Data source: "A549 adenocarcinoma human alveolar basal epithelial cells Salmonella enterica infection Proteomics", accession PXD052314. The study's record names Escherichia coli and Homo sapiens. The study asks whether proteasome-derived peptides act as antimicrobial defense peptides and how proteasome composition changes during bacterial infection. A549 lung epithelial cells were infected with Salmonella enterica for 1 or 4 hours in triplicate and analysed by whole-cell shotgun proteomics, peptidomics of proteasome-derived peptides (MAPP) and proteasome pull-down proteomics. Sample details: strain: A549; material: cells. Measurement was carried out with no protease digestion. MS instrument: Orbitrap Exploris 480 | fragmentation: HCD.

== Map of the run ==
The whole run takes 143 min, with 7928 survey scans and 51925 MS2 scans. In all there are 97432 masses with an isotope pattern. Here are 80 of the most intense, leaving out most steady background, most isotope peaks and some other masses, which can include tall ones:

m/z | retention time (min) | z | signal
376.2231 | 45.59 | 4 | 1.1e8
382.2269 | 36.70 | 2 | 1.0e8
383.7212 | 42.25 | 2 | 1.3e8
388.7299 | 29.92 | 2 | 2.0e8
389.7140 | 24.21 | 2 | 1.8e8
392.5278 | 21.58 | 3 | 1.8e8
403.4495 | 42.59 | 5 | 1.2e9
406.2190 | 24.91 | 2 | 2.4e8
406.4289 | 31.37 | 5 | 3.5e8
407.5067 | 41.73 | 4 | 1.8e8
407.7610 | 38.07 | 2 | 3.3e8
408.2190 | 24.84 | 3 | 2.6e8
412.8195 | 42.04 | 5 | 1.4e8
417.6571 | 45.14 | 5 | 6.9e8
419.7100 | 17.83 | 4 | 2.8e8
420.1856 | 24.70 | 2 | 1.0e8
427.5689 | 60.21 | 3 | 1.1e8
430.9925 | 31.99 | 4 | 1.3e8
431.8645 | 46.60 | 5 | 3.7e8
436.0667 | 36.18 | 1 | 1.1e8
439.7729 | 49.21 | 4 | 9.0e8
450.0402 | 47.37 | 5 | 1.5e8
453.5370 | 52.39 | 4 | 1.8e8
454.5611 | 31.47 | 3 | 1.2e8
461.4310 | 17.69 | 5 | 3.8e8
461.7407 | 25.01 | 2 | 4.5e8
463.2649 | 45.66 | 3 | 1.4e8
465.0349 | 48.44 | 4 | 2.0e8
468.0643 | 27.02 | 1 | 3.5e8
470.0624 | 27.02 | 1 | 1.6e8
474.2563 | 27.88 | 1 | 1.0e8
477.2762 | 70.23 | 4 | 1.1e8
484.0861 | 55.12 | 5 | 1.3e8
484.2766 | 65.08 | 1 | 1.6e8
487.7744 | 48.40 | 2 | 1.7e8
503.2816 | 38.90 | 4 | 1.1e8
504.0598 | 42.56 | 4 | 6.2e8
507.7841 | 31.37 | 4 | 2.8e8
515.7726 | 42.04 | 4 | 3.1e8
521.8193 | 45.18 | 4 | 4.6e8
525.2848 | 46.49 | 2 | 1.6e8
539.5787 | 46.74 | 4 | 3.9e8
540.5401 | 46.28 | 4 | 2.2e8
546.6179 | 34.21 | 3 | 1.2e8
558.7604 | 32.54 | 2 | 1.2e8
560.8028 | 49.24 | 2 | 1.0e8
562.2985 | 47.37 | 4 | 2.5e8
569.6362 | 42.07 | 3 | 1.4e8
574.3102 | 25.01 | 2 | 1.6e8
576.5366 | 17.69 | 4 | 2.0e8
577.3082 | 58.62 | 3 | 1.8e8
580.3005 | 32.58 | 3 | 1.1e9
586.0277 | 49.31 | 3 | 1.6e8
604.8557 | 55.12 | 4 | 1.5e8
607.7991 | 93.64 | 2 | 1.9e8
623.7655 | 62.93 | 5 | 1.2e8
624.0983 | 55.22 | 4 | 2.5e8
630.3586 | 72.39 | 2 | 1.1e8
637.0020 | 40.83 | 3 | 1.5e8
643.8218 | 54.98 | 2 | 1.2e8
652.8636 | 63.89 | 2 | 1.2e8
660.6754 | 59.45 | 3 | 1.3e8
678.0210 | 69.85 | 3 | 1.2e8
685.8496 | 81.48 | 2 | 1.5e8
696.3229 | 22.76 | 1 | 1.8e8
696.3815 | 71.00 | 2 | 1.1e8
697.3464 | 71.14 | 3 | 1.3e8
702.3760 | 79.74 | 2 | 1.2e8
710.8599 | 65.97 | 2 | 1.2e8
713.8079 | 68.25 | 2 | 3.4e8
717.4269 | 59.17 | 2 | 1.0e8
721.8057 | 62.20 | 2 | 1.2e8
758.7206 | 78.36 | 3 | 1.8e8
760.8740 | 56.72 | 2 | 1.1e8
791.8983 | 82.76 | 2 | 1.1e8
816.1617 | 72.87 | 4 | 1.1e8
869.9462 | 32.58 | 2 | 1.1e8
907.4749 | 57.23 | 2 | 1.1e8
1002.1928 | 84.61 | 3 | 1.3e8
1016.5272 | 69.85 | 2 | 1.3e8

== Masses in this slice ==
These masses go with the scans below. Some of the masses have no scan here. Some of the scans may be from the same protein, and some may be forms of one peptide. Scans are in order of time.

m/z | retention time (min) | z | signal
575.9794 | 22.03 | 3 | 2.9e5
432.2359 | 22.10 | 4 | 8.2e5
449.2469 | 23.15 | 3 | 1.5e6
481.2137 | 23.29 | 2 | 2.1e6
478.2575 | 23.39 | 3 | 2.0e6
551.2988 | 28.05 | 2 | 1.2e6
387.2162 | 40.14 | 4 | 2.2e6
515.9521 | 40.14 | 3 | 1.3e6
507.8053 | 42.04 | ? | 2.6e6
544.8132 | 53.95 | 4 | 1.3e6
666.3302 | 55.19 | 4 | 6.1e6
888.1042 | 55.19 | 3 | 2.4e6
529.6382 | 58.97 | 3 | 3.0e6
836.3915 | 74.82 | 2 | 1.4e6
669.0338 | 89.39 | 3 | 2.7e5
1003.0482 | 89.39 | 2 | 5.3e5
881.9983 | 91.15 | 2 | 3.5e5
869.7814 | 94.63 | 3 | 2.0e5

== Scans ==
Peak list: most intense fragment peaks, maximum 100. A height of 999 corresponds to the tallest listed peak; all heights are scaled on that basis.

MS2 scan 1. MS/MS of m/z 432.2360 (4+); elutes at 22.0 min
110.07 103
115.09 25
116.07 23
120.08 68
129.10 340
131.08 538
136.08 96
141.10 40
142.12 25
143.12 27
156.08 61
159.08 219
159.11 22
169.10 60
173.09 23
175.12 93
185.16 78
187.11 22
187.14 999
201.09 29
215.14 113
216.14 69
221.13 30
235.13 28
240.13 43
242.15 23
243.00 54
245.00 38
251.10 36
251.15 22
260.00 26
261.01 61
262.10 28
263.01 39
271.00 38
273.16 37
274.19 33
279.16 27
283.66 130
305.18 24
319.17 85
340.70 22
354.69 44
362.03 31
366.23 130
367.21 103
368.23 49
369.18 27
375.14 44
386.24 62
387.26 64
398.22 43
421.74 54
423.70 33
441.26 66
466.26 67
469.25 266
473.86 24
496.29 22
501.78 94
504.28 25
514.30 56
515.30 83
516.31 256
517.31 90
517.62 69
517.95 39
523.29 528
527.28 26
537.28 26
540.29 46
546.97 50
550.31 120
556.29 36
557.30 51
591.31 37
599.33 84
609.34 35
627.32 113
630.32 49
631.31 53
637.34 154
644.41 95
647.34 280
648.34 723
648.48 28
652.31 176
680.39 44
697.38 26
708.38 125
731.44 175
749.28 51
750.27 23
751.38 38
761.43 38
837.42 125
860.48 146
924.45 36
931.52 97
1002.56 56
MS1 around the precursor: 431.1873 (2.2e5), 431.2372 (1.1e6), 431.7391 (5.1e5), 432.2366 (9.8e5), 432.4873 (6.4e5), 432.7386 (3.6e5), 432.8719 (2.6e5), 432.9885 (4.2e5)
Proposed peptide: SAPRSGAPAAESKEIVR
How sure: 99%
Alternatives: nothing close
From: 14 kDa phosphohistidine phosphatase (PHPT1, Q9NRX4)
Peak identities: 131.08 -> a(2)+, 159.08 -> b(2)+, 175.12 -> y(1)+, 240.13 -> int APA, 274.19 -> y(2)+, 366.23 -> y(6)++, 367.21 -> y(10)+++, 421.74 -> y(7)-H2O++, 466.26 -> y(8)++, 469.25 -> int PRSGA, 501.78 -> y(9)++, 516.31 -> y(4)+, 517.95 -> b(16)+++, 523.29 -> y(15)+++, 546.97 -> y(16)+++, 550.31 -> y(10)++, 556.29 -> b(6)+, 599.33 -> a(7)+, 627.32 -> b(7)+, 644.41 -> y(5)+, 731.44 -> y(6)+, 860.48 -> y(7)+, 931.52 -> y(8)+, 1002.56 -> y(9)+

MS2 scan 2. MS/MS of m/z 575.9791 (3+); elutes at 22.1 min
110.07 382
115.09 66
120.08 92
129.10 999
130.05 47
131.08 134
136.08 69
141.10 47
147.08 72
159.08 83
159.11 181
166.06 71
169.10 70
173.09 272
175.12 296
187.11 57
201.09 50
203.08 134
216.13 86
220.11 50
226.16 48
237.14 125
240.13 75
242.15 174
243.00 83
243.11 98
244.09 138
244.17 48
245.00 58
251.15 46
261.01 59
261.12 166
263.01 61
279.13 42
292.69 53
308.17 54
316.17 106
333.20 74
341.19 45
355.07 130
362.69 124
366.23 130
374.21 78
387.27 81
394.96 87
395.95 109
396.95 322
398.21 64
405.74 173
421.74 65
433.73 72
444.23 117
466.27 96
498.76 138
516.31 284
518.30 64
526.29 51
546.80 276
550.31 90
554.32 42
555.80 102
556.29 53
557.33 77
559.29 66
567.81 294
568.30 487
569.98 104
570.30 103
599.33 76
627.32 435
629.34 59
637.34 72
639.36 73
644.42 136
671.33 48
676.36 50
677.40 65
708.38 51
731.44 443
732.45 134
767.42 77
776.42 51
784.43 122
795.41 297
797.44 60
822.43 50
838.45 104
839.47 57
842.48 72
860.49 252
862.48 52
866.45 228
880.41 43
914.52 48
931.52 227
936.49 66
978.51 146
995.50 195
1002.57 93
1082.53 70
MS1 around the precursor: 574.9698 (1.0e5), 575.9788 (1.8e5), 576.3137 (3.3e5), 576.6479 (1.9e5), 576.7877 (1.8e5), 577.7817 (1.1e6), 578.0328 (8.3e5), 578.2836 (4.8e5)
The same neutral mass as scan 1, in a different charge state and at about the same time. Shared peaks include that scan's y(5)+, y(6)+, y(6)++, y(7)+, y(8)+, y(8)++, y(9)+ and y(10)++.
Proposed peptide: SAPRSGAPAAESKEIVR
How sure: 99%
Alternatives: nothing close
From: 14 kDa phosphohistidine phosphatase (PHPT1, Q9NRX4)
Peak identities: 131.08 -> a(2)+, 159.08 -> b(2)+, 175.12 -> y(1)+, 240.13 -> int APA, 362.69 -> b(8)++, 366.23 -> y(6)++, 387.27 -> y(3)+, 398.21 -> b(9)++, 421.74 -> y(7)-H2O++, 433.73 -> b(10)++, 466.27 -> y(8)++, 516.31 -> y(4)+, 550.31 -> y(10)++, 569.98 -> precursor-H2O+++, 570.30 -> precursor-NH3+++, 599.33 -> a(7)+, 627.32 -> b(7)+, 644.42 -> y(5)+, 731.44 -> y(6)+, 767.42 -> a(9)+, 776.42 -> b(16)++, 784.43 -> y(15)++, 795.41 -> b(9)+, 838.45 -> a(10)+, 842.48 -> y(7)-H2O+, 860.49 -> y(7)+, 866.45 -> b(10)+, 931.52 -> y(8)+, 995.50 -> b(11)+, 1002.57 -> y(9)+, 1082.53 -> b(12)+

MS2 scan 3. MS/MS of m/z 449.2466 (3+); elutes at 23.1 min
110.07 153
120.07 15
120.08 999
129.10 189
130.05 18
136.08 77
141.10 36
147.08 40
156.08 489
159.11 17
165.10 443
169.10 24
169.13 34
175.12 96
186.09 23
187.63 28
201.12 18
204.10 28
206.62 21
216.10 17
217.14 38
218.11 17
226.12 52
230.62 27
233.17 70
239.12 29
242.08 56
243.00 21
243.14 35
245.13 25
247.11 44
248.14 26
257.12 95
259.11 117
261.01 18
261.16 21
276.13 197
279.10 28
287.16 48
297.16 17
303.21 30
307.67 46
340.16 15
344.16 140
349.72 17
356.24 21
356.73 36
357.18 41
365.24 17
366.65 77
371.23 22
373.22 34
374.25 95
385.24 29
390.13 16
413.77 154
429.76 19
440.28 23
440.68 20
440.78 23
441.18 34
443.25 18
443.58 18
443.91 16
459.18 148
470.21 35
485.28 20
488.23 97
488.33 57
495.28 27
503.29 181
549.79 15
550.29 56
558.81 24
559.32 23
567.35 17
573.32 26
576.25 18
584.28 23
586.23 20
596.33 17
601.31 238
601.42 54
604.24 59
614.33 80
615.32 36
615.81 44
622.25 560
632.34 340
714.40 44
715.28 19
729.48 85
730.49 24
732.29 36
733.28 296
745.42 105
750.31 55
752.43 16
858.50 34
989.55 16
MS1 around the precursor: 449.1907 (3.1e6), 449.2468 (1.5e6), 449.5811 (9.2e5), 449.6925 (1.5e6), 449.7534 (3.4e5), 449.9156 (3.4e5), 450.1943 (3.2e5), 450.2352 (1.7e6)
Proposed peptide: GGNKMIIEEAKR
How sure: 99%
Alternatives: nothing close
From: T-complex protein 1 subunit epsilon (CCT5, P48643)
Peak identities: 175.12 -> y(1)+, 187.63 -> y(3)++, 243.14 -> y(4)-H2O++, 303.21 -> y(2)+, 307.67 -> y(5)-H2O++, 340.16 -> b(4)-NH3+, 357.18 -> b(4)+, 373.22 -> y(6)++, 374.25 -> y(3)+, 429.76 -> y(7)++, 443.25 -> precursor-H2O+++, 443.58 -> precursor-H2O+++ M+1, 485.28 -> y(4)-H2O+, 488.23 -> b(5)+, 495.28 -> y(8)++, 503.29 -> y(4)+, 559.32 -> y(9)++, 573.32 -> a(6)+, 601.31 -> b(6)+, 614.33 -> y(5)-H2O+, 632.34 -> y(5)+, 714.40 -> b(7)+, 745.42 -> y(6)+, 858.50 -> y(7)+, 989.55 -> y(8)+

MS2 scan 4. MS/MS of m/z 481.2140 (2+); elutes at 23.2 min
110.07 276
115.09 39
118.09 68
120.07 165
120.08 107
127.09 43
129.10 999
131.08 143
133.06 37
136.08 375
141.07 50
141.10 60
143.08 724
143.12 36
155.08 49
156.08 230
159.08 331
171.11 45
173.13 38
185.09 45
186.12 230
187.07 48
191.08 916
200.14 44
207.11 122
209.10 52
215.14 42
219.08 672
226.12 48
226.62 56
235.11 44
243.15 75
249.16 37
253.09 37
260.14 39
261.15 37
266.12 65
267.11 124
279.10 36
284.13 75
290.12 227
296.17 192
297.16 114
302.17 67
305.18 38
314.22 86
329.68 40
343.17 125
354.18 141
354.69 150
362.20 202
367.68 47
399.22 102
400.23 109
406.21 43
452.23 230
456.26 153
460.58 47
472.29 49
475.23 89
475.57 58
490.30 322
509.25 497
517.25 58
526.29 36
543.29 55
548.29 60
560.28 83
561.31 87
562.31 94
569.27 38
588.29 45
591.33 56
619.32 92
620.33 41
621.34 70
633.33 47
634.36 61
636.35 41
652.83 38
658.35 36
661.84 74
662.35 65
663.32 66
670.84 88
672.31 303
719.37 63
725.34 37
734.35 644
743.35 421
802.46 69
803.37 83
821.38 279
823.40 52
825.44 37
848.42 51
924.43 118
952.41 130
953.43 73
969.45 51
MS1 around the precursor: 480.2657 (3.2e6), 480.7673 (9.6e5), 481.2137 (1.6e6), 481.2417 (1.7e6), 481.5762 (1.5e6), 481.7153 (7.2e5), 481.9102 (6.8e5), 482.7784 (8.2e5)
Proposed peptide: SMAYGPAQH
How sure: 99%
Alternatives: nothing close
From: 14 kDa phosphohistidine phosphatase (PHPT1, Q9NRX4)
Peak identities: 110.07 -> imm(H), 136.08 -> imm(Y), 156.08 -> y(1)+, 191.08 -> a(2)+, 219.08 -> b(2)+, 226.12 -> int GPA, 226.62 -> y(4)++, 266.12 -> y(2)-H2O+, 267.11 -> y(2)-NH3+, 284.13 -> y(2)+, 290.12 -> b(3)+, 297.16 -> int PAQ, 354.18 -> int GPAQ, 452.23 -> y(4)+, 509.25 -> y(5)+, 672.31 -> y(6)+, 743.35 -> y(7)+

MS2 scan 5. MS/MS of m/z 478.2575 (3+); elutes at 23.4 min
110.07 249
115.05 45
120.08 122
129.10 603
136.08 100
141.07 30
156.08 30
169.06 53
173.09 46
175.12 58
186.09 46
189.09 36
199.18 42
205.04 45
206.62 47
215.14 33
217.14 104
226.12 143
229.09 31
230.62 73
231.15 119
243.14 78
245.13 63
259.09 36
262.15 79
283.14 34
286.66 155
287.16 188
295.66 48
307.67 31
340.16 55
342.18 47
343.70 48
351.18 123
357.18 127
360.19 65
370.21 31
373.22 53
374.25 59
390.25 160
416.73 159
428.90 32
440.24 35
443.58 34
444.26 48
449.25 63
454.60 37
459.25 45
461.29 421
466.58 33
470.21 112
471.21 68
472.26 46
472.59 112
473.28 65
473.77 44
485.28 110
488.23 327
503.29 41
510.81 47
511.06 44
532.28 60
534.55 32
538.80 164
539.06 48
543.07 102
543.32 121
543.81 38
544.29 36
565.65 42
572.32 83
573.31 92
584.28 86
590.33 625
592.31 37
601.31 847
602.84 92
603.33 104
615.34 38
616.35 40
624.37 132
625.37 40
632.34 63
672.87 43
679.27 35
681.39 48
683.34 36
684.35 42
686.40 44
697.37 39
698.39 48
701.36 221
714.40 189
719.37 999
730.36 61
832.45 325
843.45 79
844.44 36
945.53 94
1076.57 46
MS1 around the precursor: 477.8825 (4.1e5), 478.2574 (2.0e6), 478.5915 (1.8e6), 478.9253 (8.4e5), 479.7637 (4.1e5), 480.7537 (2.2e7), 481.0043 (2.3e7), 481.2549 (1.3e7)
Relative to scan 3, this peptide measures about 87.03 Da heavier. Recurring here: that scan's b(4)+, b(5)+, b(6)+ and b(7)+. Shifted by that mass, divided by the ion's charge: scan 3's y(1)+ to 262.15 (y(2)+ here), y(2)+ to 390.25 (y(3)+ here), y(3)+ to 461.29 (y(4)+ here), y(3)++ to 231.15 (y(4)++ here), y(4)+ to 590.33 (y(5)+ here).
Proposed peptide: GGNKMIIEEAKRS
How sure: 99%
Alternatives: nothing close
From: T-complex protein 1 subunit epsilon (CCT5, P48643)
Peak identities: 115.05 -> b(2)+, 217.14 -> int MI-CO, 229.09 -> b(3)+, 231.15 -> y(4)++, 245.13 -> int MI, 259.09 -> int EE, 262.15 -> y(2)+, 286.66 -> y(5)-H2O++, 295.66 -> y(5)++, 340.16 -> b(4)-NH3+, 351.18 -> y(6)-H2O++, 357.18 -> b(4)+, 360.19 -> y(6)++, 373.22 -> y(3)-NH3+, 390.25 -> y(3)+, 416.73 -> y(7)++, 440.24 -> y(11)+++, 444.26 -> y(4)-NH3+, 459.25 -> y(12)+++, 461.29 -> y(4)+, 470.21 -> b(5)-H2O+, 471.21 -> b(5)-NH3+, 472.26 -> precursor-H2O+++, 472.59 -> precursor-NH3+++, 473.28 -> y(8)++, 485.28 -> int EAKR, 488.23 -> b(5)+, 538.80 -> y(9)++, 572.32 -> y(5)-H2O+, 573.31 -> a(6)+, 584.28 -> b(6)-NH3+, 590.33 -> y(5)+, 601.31 -> b(6)+, 602.84 -> y(10)++, 697.37 -> b(7)-NH3+, 701.36 -> y(6)-H2O+, 714.40 -> b(7)+, 719.37 -> y(6)+, 832.45 -> y(7)+, 843.45 -> b(8)+, 945.53 -> y(8)+, 1076.57 -> y(9)+

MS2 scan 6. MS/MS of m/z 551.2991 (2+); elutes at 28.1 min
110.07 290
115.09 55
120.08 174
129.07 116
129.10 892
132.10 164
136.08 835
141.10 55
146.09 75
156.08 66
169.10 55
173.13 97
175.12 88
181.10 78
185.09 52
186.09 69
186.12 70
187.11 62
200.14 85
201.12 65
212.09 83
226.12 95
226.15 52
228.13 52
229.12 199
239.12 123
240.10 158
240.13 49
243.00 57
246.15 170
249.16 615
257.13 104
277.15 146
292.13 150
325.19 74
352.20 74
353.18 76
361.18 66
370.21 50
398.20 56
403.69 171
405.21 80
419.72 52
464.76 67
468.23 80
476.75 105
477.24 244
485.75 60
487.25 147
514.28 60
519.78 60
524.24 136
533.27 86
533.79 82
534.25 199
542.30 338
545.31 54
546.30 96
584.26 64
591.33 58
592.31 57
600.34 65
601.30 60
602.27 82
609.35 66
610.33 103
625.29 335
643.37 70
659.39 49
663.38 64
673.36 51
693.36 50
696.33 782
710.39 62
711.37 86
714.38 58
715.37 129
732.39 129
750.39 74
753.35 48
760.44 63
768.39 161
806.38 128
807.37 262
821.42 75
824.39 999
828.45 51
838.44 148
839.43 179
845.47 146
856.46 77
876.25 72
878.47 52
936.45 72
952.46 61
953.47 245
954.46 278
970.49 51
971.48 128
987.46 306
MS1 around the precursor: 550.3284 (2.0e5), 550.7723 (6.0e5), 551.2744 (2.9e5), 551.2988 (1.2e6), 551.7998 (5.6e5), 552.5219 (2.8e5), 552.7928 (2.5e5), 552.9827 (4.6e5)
Proposed peptide: QQIKETGANL
How sure: 90%
Alternatives: nothing close
From: T-complex protein 1 subunit epsilon (CCT5, P48643)
Peak identities: 132.10 -> y(1)+, 228.13 -> y(2)-H2O+, 229.12 -> y(2)-NH3+, 239.12 -> b(2)-H2O+, 240.10 -> b(2)-NH3+, 246.15 -> y(2)+, 257.13 -> b(2)+, 352.20 -> b(3)-H2O+, 353.18 -> b(3)-NH3+, 370.21 -> b(3)+, 419.72 -> b(8)-H2O++, 476.75 -> b(9)-H2O++, 477.24 -> b(9)-NH3++, 485.75 -> b(9)++, 542.30 -> precursor-H2O++, 610.33 -> b(5)-NH3+, 710.39 -> b(6)-H2O+, 711.37 -> b(6)-NH3+, 714.38 -> y(7)-H2O+, 715.37 -> y(7)-NH3+, 732.39 -> y(7)+, 768.39 -> b(7)-NH3+, 828.45 -> y(8)-NH3+, 838.44 -> b(8)-H2O+, 839.43 -> b(8)-NH3+, 845.47 -> y(8)+, 856.46 -> b(8)+, 953.47 -> b(9)-NH3+, 970.49 -> b(9)+

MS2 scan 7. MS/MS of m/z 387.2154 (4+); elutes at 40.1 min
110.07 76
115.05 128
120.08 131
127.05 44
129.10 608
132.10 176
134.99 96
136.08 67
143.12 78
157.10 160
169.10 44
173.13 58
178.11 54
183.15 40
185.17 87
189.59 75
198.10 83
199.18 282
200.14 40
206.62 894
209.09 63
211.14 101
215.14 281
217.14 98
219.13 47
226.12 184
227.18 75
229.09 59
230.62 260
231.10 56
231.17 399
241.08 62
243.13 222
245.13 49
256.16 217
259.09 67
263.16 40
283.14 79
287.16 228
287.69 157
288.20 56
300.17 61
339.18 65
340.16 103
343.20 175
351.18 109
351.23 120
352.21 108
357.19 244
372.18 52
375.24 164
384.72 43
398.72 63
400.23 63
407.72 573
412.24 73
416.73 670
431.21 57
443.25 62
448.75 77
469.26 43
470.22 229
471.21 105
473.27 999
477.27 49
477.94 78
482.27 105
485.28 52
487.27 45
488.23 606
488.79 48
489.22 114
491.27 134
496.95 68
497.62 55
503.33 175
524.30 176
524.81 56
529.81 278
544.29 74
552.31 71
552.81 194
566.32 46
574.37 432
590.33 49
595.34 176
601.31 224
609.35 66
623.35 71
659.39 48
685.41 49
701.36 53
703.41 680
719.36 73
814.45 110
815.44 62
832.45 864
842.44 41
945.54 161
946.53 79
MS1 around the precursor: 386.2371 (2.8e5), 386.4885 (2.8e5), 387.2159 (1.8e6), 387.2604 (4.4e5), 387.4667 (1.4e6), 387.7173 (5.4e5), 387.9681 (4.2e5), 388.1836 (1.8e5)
Relative to scan 5, the neutral mass is about 113.08 Da heavier. Recurring here: scan 5's b(2)+, b(3)+, b(4)+, b(5)+ and b(6)+. Shifted by that mass, divided by the ion's charge: scan 5's y(2)+ to 375.24 (y(3)+ here), y(3)+ to 503.33 (y(4)+ here), y(4)+ to 574.37 (y(5)+ here), y(5)+ to 703.41 (y(6)+ here), y(5)++ to 352.21 (y(6)++ here).
Proposed peptide: GGNKMIIEEAKRSL
How sure: 99%
Alternatives: nothing close
From: T-complex protein 1 subunit epsilon (CCT5, P48643)
Peak identities: 115.05 -> b(2)+, 132.10 -> y(1)+, 199.18 -> int II-CO, 200.14 -> int AK, 215.14 -> int IE-CO, 217.14 -> int MI-CO, 219.13 -> y(2)+, 227.18 -> int II, 229.09 -> b(3)+, 231.10 -> int EE-CO, 241.08 -> int EE-H2O, 243.13 -> int IE, 245.13 -> int MI, 259.09 -> int EE, 300.17 -> int GNK, 339.18 -> b(4)-H2O+, 340.16 -> b(4)-NH3+, 343.20 -> y(6)-H2O++, 352.21 -> y(6)++, 357.19 -> b(4)+, 372.18 -> int IEE, 375.24 -> y(3)+, 407.72 -> y(7)-H2O++, 416.73 -> y(7)++, 431.21 -> int GNKM, 470.22 -> b(5)-H2O+, 471.21 -> b(5)-NH3+, 473.27 -> y(8)++, 477.94 -> y(12)+++, 487.27 -> int NKMI, 488.23 -> b(5)+, 496.95 -> y(13)+++, 503.33 -> y(4)+, 529.81 -> y(9)++, 574.37 -> y(5)+, 595.34 -> y(10)++, 601.31 -> b(6)+, 659.39 -> y(11)++, 685.41 -> y(6)-H2O+, 703.41 -> y(6)+, 814.45 -> y(7)-H2O+, 832.45 -> y(7)+, 945.54 -> y(8)+

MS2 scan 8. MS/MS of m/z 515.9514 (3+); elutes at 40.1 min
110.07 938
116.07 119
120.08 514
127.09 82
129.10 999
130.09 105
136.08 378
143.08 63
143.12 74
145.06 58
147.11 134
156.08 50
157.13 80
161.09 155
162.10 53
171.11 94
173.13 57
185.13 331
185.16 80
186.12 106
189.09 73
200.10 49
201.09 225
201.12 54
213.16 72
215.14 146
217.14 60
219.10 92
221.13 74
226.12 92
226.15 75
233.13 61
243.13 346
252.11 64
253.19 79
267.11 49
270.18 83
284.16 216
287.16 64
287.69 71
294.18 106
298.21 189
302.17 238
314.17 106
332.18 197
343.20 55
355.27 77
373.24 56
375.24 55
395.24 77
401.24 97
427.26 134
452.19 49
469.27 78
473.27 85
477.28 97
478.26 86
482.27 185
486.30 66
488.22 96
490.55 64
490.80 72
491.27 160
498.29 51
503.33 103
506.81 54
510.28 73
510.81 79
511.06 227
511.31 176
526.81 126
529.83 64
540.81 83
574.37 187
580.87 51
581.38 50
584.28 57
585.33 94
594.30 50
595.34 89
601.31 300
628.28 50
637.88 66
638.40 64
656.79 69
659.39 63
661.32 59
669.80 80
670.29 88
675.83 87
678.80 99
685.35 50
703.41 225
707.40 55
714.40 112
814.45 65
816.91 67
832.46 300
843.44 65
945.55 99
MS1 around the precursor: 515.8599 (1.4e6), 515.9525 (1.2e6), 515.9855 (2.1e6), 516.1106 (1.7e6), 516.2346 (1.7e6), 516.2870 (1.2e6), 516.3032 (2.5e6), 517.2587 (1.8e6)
Same neutral mass as scan 7, at another charge and at about the same time. Shared peaks include that scan's y(5)+, y(6)+, y(7)+, y(8)+, y(8)++, y(9)++, y(10)++ and y(11)++.
Proposed peptide: GGNKMIIEEAKRSL
How sure: 99%
Alternatives: nothing close
From: T-complex protein 1 subunit epsilon (CCT5, P48643)
Peak identities: 201.12 -> y(2)-H2O+, 287.69 -> y(5)++, 343.20 -> y(6)-H2O++, 375.24 -> y(3)+, 473.27 -> y(8)++, 486.30 -> y(4)-NH3+, 488.22 -> b(5)+, 503.33 -> y(4)+, 510.28 -> precursor-NH3+++, 529.83 -> y(9)++, 574.37 -> y(5)+, 595.34 -> y(10)++, 601.31 -> b(6)+, 659.39 -> y(11)++, 703.41 -> y(6)+, 707.40 -> y(12)-H2O++, 714.40 -> b(7)+, 814.45 -> y(7)-H2O+, 832.46 -> y(7)+, 843.44 -> b(8)+, 945.55 -> y(8)+

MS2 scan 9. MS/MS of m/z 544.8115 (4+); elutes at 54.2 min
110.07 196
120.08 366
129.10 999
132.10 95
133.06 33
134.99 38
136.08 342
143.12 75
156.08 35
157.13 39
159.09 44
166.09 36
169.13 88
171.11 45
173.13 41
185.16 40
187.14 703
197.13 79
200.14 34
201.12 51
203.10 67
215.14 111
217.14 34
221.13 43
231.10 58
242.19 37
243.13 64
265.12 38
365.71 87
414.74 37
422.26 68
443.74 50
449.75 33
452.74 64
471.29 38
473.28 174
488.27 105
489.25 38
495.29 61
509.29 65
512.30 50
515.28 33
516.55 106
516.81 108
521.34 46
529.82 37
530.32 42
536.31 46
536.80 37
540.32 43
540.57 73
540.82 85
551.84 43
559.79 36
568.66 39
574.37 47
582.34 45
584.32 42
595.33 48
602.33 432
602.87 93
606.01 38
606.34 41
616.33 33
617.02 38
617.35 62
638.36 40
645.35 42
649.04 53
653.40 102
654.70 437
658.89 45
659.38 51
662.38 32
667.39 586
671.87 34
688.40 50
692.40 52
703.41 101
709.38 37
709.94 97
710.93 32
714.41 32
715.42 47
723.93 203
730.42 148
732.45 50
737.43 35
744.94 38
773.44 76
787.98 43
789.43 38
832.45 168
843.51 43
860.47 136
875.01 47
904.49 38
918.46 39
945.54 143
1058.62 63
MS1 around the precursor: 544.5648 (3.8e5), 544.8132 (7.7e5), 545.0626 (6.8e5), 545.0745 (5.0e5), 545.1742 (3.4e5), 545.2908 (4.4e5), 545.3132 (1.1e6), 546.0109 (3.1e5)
Against scan 7, this peptide measures about 630.38 Da heavier. The peaks in common include scan 7's y(1)+, y(5)+, y(6)+, y(7)+, y(8)+, y(9)++, y(10)++ and y(11)++.
Proposed peptide: TIFIRGGNKMIIEEAKRSL
How sure: 99%
Alternatives: nothing close
From: T-complex protein 1 subunit epsilon (CCT5, P48643)
Peak identities: 120.08 -> imm(F), 132.10 -> y(1)+, 187.14 -> a(2)+, 197.13 -> b(2)-H2O+, 201.12 -> y(2)-H2O+, 215.14 -> b(2)+, 529.82 -> y(9)++, 530.32 -> y(9)++ M+1, 574.37 -> y(5)+, 595.33 -> y(10)++, 654.70 -> y(17)+++, 659.38 -> y(11)++, 692.40 -> y(18)+++, 703.41 -> y(6)+, 832.45 -> y(7)+, 945.54 -> y(8)+, 1058.62 -> y(9)+

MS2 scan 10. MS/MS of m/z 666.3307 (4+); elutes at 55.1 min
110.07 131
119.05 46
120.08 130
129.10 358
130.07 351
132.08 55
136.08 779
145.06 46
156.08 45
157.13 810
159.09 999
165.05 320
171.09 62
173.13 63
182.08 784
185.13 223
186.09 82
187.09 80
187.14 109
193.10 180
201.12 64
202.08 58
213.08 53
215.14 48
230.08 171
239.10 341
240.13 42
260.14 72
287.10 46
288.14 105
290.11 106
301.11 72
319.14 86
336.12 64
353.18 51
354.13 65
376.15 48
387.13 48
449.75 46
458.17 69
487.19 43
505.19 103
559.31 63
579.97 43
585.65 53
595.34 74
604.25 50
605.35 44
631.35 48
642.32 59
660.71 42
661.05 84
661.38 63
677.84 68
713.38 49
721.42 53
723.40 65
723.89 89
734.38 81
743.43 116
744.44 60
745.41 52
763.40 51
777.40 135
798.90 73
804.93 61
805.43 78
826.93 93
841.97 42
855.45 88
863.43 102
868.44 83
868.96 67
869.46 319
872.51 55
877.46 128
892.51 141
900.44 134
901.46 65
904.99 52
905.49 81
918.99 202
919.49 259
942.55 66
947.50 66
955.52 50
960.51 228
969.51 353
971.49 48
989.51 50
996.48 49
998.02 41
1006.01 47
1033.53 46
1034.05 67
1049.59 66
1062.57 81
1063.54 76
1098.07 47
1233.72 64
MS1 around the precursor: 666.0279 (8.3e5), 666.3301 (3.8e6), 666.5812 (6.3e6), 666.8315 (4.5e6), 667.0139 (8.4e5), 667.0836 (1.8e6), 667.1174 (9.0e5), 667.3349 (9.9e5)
Proposed peptide: AISTEKIKAKYPDYEVTWANDGY
How sure: 99%
Alternatives: nothing close
From: 14 kDa phosphohistidine phosphatase (PHPT1, Q9NRX4)
Peak identities: 136.08 -> imm(Y), 157.13 -> a(2)+, 159.09 -> imm(W), 173.13 -> int IS-CO, 182.08 -> y(1)+, 185.13 -> b(2)+, 186.09 -> int AN, 201.12 -> int IS, 202.08 -> int ND-CO, 213.08 -> int PD, 230.08 -> int ND, 239.10 -> y(2)+, 260.14 -> int TW-CO, 287.10 -> int NDG, 288.14 -> int TW, 301.11 -> int AND, 336.12 -> y(3)-H2O+, 354.13 -> y(3)+, 376.15 -> int YPD, 487.19 -> int WAND, 505.19 -> int PDYE, 579.97 -> b(15)+++, 723.40 -> b(13)++, 743.43 -> b(7)+, 804.93 -> b(14)++, 805.43 -> b(14)++ M+1, 869.46 -> b(15)++, 918.99 -> b(16)++, 919.49 -> b(16)++ M+1, 960.51 -> b(17)-H2O++, 969.51 -> b(17)++, 1098.07 -> b(19)++, 1233.72 -> b(11)+

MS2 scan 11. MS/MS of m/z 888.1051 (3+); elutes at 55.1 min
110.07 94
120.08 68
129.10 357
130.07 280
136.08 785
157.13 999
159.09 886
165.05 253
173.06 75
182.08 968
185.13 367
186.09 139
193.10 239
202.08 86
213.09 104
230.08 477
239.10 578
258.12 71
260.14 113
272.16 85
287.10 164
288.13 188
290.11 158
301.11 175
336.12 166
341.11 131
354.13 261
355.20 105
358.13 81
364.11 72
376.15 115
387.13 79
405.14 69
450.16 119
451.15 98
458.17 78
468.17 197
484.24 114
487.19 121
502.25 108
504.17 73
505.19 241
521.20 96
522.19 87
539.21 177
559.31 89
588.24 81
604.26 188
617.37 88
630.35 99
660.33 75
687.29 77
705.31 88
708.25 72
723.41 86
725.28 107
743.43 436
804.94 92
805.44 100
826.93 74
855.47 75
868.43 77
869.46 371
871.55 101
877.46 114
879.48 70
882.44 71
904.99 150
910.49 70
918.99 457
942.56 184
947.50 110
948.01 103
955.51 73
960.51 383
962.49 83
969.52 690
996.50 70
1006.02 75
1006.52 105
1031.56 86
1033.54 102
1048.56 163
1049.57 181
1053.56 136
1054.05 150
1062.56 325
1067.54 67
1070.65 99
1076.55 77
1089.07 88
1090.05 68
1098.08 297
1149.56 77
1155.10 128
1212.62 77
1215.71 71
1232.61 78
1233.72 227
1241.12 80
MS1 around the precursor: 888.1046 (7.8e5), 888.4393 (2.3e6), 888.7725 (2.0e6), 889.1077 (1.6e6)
Same neutral mass as scan 10, in a different charge state and at about the same time. The peaks in common include scan 10's b(14)++, b(15)++, b(16)++, b(17)++, b(19)++, y(1)+, y(2)+ and y(3)+.
Proposed peptide: AISTEKIKAKYPDYEVTWANDGY
How sure: 99%
Alternatives: nothing close
From: 14 kDa phosphohistidine phosphatase (PHPT1, Q9NRX4)
Peak identities: 136.08 -> imm(Y), 157.13 -> a(2)+, 159.09 -> imm(W), 173.06 -> int DG, 182.08 -> y(1)+, 185.13 -> b(2)+, 186.09 -> int AN, 202.08 -> int ND-CO, 213.09 -> int PD, 230.08 -> int ND, 239.10 -> y(2)+, 260.14 -> int TW-CO, 272.16 -> b(3)+, 287.10 -> int NDG, 288.13 -> int TW, 301.11 -> int AND, 336.12 -> y(3)-H2O+, 354.13 -> y(3)+, 355.20 -> b(4)-H2O+, 358.13 -> int ANDG, 376.15 -> int YPD, 450.16 -> y(4)-H2O+, 451.15 -> y(4)-NH3+, 468.17 -> y(4)+, 484.24 -> b(5)-H2O+, 487.19 -> int WAND, 502.25 -> b(5)+, 505.19 -> int PDYE, 521.20 -> y(5)-H2O+, 522.19 -> y(5)-NH3+, 539.21 -> y(5)+, 604.26 -> int PDYEV, 617.37 -> b(11)++, 630.35 -> b(6)+, 705.31 -> int PDYEVT, 723.41 -> b(13)++, 725.28 -> y(6)+, 743.43 -> b(7)+, 804.94 -> b(14)++, 805.44 -> b(14)++ M+1, 869.46 -> b(15)++, 910.49 -> b(16)-NH3++, 918.99 -> b(16)++, 942.56 -> b(9)+, 960.51 -> b(17)-H2O++, 969.52 -> b(17)++, 1053.56 -> b(18)-H2O++, 1054.05 -> b(18)-NH3++, 1062.56 -> b(18)++, 1070.65 -> b(10)+, 1089.07 -> b(19)-H2O++, 1098.08 -> b(19)++, 1155.10 -> b(20)++, 1212.62 -> b(21)++, 1215.71 -> b(11)-H2O+, 1232.61 -> b(22)-NH3++, 1233.72 -> b(11)+, 1241.12 -> b(22)++

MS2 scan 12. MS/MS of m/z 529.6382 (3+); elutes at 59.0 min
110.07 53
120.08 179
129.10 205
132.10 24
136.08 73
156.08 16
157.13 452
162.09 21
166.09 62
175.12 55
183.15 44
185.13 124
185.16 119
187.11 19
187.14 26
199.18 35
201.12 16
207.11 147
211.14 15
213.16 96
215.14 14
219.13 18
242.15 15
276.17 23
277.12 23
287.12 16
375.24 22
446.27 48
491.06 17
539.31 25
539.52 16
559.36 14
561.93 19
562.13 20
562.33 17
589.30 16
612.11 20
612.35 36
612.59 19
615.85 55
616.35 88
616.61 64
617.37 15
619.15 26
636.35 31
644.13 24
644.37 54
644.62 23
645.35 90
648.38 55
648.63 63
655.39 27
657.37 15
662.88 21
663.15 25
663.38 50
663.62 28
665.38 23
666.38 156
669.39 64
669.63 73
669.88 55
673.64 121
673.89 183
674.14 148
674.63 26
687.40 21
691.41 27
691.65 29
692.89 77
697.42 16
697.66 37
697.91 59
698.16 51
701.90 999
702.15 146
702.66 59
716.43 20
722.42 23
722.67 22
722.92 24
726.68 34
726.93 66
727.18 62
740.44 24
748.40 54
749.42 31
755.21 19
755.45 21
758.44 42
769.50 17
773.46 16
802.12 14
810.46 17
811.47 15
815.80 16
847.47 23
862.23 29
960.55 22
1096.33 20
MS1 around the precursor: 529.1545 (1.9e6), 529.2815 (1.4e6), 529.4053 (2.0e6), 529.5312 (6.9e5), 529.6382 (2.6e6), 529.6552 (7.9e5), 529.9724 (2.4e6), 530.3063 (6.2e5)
Proposed peptide: AIATGGRIVPRFSEL
How sure: 98%
Alternatives: nothing close
From: T-complex protein 1 subunit epsilon (CCT5, P48643)
Peak identities: 120.08 -> imm(F), 132.10 -> y(1)+, 157.13 -> a(2)+, 185.13 -> b(2)+, 615.85 -> y(11)++, 657.37 -> y(12)-H2O++, 666.38 -> y(12)++, 692.89 -> y(13)-H2O++, 701.90 -> y(13)++, 740.44 -> b(8)+, 748.40 -> y(6)+, 758.44 -> y(14)++, 847.47 -> y(7)+, 960.55 -> y(8)+

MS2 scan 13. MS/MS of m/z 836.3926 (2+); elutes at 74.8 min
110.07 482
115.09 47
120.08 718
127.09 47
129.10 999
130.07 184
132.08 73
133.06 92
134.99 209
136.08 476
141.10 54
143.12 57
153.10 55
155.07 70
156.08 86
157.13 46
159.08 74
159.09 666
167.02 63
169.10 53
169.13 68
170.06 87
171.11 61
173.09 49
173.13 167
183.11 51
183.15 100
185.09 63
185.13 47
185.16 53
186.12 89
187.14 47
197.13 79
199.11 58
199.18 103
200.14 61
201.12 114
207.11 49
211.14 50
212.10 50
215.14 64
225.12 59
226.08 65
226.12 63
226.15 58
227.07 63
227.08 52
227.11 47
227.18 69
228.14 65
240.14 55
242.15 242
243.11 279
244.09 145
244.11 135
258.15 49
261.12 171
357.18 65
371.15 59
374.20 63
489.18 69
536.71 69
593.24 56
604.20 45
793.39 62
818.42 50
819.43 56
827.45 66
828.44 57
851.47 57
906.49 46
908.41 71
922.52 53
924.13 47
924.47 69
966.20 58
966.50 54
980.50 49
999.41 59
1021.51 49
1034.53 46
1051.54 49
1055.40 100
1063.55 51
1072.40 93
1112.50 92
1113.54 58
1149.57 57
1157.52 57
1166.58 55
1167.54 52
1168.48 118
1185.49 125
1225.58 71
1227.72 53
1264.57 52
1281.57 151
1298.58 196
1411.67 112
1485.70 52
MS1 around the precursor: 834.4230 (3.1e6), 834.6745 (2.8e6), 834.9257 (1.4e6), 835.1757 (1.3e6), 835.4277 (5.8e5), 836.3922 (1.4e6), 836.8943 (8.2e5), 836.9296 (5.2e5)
Proposed peptide: WGFDDEANHLLLQN
How sure: 99%
Alternatives: nothing close
From: T-complex protein 1 subunit epsilon (CCT5, P48643)
Peak identities: 110.07 -> imm(H), 120.08 -> imm(F), 133.06 -> y(1)+, 159.09 -> imm(W), 243.11 -> y(2)-H2O+, 244.09 -> y(2)-NH3+, 244.11 -> b(2)+, 261.12 -> y(2)+, 357.18 -> y(3)-NH3+, 374.20 -> y(3)+, 536.71 -> b(9)++, 593.24 -> b(10)++, 851.47 -> y(7)+, 922.52 -> y(8)+, 1034.53 -> y(9)-NH3+, 1051.54 -> y(9)+, 1055.40 -> b(9)-NH3+, 1072.40 -> b(9)+, 1149.57 -> y(10)-NH3+, 1166.58 -> y(10)+, 1168.48 -> b(10)-NH3+, 1185.49 -> b(10)+, 1264.57 -> y(11)-NH3+, 1281.57 -> b(11)-NH3+, 1298.58 -> b(11)+, 1411.67 -> b(12)+, 1485.70 -> y(13)+

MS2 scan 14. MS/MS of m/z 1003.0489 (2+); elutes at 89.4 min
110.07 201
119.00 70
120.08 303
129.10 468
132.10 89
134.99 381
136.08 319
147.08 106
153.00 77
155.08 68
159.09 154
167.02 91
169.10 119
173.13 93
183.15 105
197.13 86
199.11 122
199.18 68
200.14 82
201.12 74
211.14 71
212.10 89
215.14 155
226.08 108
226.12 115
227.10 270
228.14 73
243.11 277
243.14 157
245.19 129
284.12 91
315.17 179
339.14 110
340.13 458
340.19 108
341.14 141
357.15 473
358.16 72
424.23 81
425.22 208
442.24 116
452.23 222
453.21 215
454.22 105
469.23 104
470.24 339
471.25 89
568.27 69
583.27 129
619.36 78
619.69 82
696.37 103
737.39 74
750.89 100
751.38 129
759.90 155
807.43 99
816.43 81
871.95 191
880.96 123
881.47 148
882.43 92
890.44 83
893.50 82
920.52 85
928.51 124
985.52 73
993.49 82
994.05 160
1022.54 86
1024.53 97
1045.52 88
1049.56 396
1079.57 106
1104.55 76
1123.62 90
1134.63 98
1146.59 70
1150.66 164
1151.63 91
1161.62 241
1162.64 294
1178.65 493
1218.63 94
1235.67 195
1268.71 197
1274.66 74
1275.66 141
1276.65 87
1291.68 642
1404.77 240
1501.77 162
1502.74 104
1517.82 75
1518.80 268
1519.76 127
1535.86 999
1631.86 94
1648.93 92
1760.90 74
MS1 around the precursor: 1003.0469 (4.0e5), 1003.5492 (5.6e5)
Proposed peptide: QNNLPAVRWVGGPEIELI
How sure: 99%
Alternatives: nothing close
From: T-complex protein 1 subunit epsilon (CCT5, P48643)
Peak identities: 132.10 -> y(1)+, 155.08 -> int GP, 159.09 -> imm(W), 169.10 -> int PA, 183.15 -> int LP-CO, 199.11 -> int PE-CO, 200.14 -> int NL-CO, 211.14 -> int LP, 212.10 -> int GGP, 215.14 -> int EI-CO, 226.08 -> b(2)-NH3+, 227.10 -> int PE, 228.14 -> int NL, 243.11 -> b(2)+, 243.14 -> int EI, 245.19 -> y(2)+, 284.12 -> int GPE, 339.14 -> b(3)-H2O+, 340.13 -> b(3)-NH3+, 340.19 -> int PEI, 341.14 -> int GGPE, 357.15 -> b(3)+, 442.24 -> a(4)+, 452.23 -> b(4)-H2O+, 453.21 -> b(4)-NH3+, 469.23 -> int PEIE, 470.24 -> b(4)+, 737.39 -> b(7)+, 750.89 -> b(14)-H2O++, 751.38 -> b(14)-NH3++, 759.90 -> b(14)++, 807.43 -> b(15)-H2O++, 816.43 -> b(15)++, 871.95 -> b(16)-H2O++, 880.96 -> b(16)++, 881.47 -> b(16)++ M+1, 893.50 -> b(8)+, 994.05 -> precursor-H2O++, 1079.57 -> b(9)+, 1161.62 -> b(10)-NH3+, 1178.65 -> b(10)+, 1218.63 -> b(11)-NH3+, 1235.67 -> b(11)+, 1268.71 -> y(11)+, 1274.66 -> b(12)-H2O+, 1275.66 -> b(12)-NH3+, 1501.77 -> b(14)-NH3+, 1518.80 -> b(14)+, 1535.86 -> y(14)+, 1631.86 -> b(15)+, 1648.93 -> y(15)+, 1760.90 -> b(16)+

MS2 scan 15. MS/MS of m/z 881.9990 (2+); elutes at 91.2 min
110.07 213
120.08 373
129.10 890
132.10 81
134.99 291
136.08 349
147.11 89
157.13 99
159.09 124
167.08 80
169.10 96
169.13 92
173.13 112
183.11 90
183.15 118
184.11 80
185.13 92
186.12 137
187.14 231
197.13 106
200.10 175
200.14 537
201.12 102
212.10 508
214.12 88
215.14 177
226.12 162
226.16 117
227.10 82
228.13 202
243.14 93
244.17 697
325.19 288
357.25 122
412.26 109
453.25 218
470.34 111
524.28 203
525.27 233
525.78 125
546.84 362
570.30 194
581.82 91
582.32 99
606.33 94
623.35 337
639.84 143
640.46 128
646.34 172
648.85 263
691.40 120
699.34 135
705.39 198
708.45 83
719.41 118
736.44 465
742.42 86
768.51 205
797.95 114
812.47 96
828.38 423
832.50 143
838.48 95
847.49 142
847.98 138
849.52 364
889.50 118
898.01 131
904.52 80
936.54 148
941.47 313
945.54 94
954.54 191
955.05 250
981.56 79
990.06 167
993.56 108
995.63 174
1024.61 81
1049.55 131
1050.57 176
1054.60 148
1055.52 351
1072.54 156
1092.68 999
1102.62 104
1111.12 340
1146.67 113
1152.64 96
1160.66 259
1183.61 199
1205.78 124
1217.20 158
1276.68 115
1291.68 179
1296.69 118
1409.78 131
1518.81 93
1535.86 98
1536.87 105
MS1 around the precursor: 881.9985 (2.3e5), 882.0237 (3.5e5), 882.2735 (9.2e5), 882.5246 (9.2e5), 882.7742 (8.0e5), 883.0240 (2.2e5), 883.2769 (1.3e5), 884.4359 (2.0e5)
Relative to scan 14, this peptide measures about 242.10 Da lighter. Recurring here: scan 14's y(1)+ and y(14)+. Shifted by that mass: scan 14's b(4)+ to 228.13 (b(2)+ here), b(10)+ to 936.54 (b(8)+ here), b(11)+ to 993.56 (b(9)+ here), b(14)+ to 1276.68 (b(12)+ here), b(16)+ to 1518.81 (b(14)+ here).
Proposed peptide: NLPAVRWVGGPEIELI
How sure: 65%
Alternatives: something unlisted [35%]
From: T-complex protein 1 subunit epsilon (CCT5, P48643), if the peptide is right
Peak identities: 132.10 -> y(1)+, 159.09 -> imm(W), 200.14 -> a(2)+, 228.13 -> b(2)+, 325.19 -> b(3)+, 936.54 -> b(8)+, 993.56 -> b(9)+, 1276.68 -> b(12)+, 1518.81 -> b(14)+, 1535.86 -> y(14)+, 1536.87 -> y(14)+ M+1

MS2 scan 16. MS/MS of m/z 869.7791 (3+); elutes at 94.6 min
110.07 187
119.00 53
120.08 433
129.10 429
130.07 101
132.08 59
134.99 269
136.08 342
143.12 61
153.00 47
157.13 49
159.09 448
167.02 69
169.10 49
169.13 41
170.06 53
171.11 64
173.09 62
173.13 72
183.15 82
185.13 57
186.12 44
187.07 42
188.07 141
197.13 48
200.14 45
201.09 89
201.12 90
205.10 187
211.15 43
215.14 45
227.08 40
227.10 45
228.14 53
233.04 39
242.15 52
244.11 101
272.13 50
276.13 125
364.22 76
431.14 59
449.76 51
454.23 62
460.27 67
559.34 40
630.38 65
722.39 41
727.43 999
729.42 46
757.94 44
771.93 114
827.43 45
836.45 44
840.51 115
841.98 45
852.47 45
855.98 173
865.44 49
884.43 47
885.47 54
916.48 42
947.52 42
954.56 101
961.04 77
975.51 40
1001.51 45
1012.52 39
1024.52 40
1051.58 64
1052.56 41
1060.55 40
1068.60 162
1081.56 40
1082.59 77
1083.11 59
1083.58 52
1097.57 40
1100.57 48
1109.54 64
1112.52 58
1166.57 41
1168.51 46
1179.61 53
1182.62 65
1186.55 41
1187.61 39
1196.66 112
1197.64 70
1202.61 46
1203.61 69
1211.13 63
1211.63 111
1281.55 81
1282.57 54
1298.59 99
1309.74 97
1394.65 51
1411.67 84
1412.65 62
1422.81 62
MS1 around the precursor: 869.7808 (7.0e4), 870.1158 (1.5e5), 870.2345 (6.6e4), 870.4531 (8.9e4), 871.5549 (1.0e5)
Relative to scan 13, this peptide measures about 935.54 Da heavier. Recurring here: that scan's b(2)+, b(11)+ and b(12)+. Moved by the same mass: scan 13's y(1)+ to 1068.60 (y(9)+ here), y(2)+ to 1196.66 (y(10)+ here), y(3)+ to 1309.74 (y(11)+ here).
Proposed peptide: WGFDDEANHLLLQNNLPAVRWV
How sure: 99%
Alternatives: nothing close
From: T-complex protein 1 subunit epsilon (CCT5, P48643)
Peak identities: 110.07 -> imm(H), 120.08 -> imm(F), 143.12 -> int AV-CO, 159.09 -> imm(W), 169.10 -> int PA, 171.11 -> int AV, 173.09 -> int EA-CO, 183.15 -> int LP-CO, 200.14 -> int NL-CO, 201.09 -> int EA, 205.10 -> int GF, 211.15 -> int LP, 228.14 -> int NL, 242.15 -> int LQ, 244.11 -> b(2)+, 364.22 -> y(6)++, 431.14 -> int DDEA, 460.27 -> y(3)+, 559.34 -> y(4)+, 630.38 -> y(5)+, 727.43 -> y(6)+, 840.51 -> y(7)+, 954.56 -> y(8)+, 1051.58 -> y(18)++, 1068.60 -> y(9)+, 1100.57 -> y(19)-NH3++, 1179.61 -> y(10)-NH3+, 1182.62 -> y(20)++, 1196.66 -> y(10)+, 1202.61 -> y(21)-NH3++, 1211.13 -> y(21)++, 1211.63 -> y(21)++ M+1, 1281.55 -> b(11)-NH3+, 1298.59 -> b(11)+, 1309.74 -> y(11)+, 1394.65 -> b(12)-NH3+, 1411.67 -> b(12)+, 1422.81 -> y(12)+

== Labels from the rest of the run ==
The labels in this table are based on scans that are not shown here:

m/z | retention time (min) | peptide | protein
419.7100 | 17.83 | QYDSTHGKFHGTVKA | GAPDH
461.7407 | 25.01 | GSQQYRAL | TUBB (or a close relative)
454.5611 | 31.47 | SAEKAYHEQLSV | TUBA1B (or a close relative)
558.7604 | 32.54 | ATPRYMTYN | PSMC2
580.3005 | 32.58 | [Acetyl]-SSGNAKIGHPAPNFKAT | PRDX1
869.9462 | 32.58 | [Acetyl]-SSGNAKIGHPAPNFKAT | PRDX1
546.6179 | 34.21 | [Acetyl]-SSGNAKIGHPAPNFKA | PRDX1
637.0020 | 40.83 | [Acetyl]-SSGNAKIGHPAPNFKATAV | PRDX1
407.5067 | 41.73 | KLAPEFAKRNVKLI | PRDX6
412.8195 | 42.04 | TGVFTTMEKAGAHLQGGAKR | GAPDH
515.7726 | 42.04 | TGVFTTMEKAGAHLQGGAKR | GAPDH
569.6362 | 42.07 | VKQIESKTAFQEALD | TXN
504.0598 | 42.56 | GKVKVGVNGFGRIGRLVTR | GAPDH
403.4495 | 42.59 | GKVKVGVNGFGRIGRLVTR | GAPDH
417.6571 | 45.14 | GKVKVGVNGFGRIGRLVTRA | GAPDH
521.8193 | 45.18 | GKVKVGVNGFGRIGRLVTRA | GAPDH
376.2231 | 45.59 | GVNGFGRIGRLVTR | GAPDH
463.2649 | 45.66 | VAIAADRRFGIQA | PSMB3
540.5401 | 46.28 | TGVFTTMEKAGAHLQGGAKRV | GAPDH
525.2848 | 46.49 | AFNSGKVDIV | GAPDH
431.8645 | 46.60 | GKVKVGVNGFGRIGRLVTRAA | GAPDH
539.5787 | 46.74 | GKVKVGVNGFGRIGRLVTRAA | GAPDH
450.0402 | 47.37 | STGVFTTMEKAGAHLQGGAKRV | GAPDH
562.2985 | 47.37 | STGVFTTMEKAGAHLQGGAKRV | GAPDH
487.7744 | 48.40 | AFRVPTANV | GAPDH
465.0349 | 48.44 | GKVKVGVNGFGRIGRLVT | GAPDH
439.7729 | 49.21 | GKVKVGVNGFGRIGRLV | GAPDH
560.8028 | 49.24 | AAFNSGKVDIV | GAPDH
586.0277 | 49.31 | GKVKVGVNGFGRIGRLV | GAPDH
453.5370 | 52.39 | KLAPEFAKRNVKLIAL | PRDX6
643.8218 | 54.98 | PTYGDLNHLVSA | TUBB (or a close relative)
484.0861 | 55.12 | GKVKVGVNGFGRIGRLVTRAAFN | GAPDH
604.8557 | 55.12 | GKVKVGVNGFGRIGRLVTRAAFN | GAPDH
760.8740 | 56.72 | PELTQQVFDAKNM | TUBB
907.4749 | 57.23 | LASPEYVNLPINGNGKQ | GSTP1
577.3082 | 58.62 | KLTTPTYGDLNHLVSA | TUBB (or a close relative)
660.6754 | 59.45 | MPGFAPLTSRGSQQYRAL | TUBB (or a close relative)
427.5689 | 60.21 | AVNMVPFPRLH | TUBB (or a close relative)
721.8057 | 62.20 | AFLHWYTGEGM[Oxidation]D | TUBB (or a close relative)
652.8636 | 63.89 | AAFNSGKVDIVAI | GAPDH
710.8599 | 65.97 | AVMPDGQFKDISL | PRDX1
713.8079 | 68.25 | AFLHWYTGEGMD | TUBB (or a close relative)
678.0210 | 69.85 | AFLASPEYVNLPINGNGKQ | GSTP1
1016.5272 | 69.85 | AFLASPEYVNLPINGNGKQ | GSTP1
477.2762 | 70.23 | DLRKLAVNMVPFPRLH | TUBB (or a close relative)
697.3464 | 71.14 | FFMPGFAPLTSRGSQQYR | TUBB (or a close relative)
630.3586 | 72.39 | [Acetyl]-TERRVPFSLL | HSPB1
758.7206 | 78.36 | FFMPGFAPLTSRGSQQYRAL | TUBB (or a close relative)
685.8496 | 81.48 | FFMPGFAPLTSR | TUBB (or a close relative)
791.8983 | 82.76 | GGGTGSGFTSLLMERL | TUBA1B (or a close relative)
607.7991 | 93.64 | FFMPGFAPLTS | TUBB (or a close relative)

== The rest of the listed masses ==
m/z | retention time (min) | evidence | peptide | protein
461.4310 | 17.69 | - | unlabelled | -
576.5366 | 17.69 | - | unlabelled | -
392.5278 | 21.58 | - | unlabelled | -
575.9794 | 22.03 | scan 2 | SAPRSGAPAAESKEIVR | PHPT1
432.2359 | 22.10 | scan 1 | SAPRSGAPAAESKEIVR | PHPT1
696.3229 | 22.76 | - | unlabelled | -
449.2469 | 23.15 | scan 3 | GGNKMIIEEAKR | CCT5
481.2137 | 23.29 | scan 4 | SMAYGPAQH | PHPT1
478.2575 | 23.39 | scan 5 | GGNKMIIEEAKRS | CCT5
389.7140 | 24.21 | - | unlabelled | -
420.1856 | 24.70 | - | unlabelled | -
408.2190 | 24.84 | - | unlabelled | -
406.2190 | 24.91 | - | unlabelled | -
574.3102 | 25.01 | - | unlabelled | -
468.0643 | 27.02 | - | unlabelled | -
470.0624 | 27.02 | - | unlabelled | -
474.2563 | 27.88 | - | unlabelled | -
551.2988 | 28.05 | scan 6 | QQIKETGANL | CCT5
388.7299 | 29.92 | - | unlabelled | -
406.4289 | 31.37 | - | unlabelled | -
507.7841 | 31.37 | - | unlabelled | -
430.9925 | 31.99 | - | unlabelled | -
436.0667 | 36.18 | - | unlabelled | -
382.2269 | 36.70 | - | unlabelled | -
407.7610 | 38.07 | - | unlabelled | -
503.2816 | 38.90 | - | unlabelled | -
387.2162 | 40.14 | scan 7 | GGNKMIIEEAKRSL | CCT5
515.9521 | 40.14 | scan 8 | GGNKMIIEEAKRSL | CCT5
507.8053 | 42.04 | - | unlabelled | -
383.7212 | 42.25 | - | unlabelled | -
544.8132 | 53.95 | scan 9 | TIFIRGGNKMIIEEAKRSL | CCT5
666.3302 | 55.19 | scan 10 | AISTEKIKAKYPDYEVTWANDGY | PHPT1
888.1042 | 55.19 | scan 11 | AISTEKIKAKYPDYEVTWANDGY | PHPT1
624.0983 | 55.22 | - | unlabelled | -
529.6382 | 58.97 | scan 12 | AIATGGRIVPRFSEL | CCT5
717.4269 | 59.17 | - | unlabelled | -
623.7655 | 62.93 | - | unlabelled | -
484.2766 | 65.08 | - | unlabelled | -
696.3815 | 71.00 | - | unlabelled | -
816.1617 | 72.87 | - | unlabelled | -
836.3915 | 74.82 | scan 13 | WGFDDEANHLLLQN | CCT5
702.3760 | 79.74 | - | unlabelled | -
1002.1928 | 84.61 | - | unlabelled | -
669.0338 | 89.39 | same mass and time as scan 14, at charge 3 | QNNLPAVRWVGGPEIELI | CCT5
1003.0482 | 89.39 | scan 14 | QNNLPAVRWVGGPEIELI | CCT5
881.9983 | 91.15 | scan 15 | NLPAVRWVGGPEIELI (uncertain) | CCT5, if the peptide is right
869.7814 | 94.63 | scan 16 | WGFDDEANHLLLQNNLPAVRWV | CCT5

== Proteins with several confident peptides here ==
- Scans 1, 2, 4, 10 and 11: 3 peptides of 14 kDa phosphohistidine phosphatase (PHPT1, Q9NRX4). These scans cover residues 29-45 and 94-125 of its 125 residues.
- Scans 3, 5, 6, 7, 8, 9, 12, 13, 14 and 16: 9 peptides of T-complex protein 1 subunit epsilon (CCT5, P48643). These scans cover residues 290-299, 304-348 and 384-402 of its 541 residues. Scan 15 may belong here too.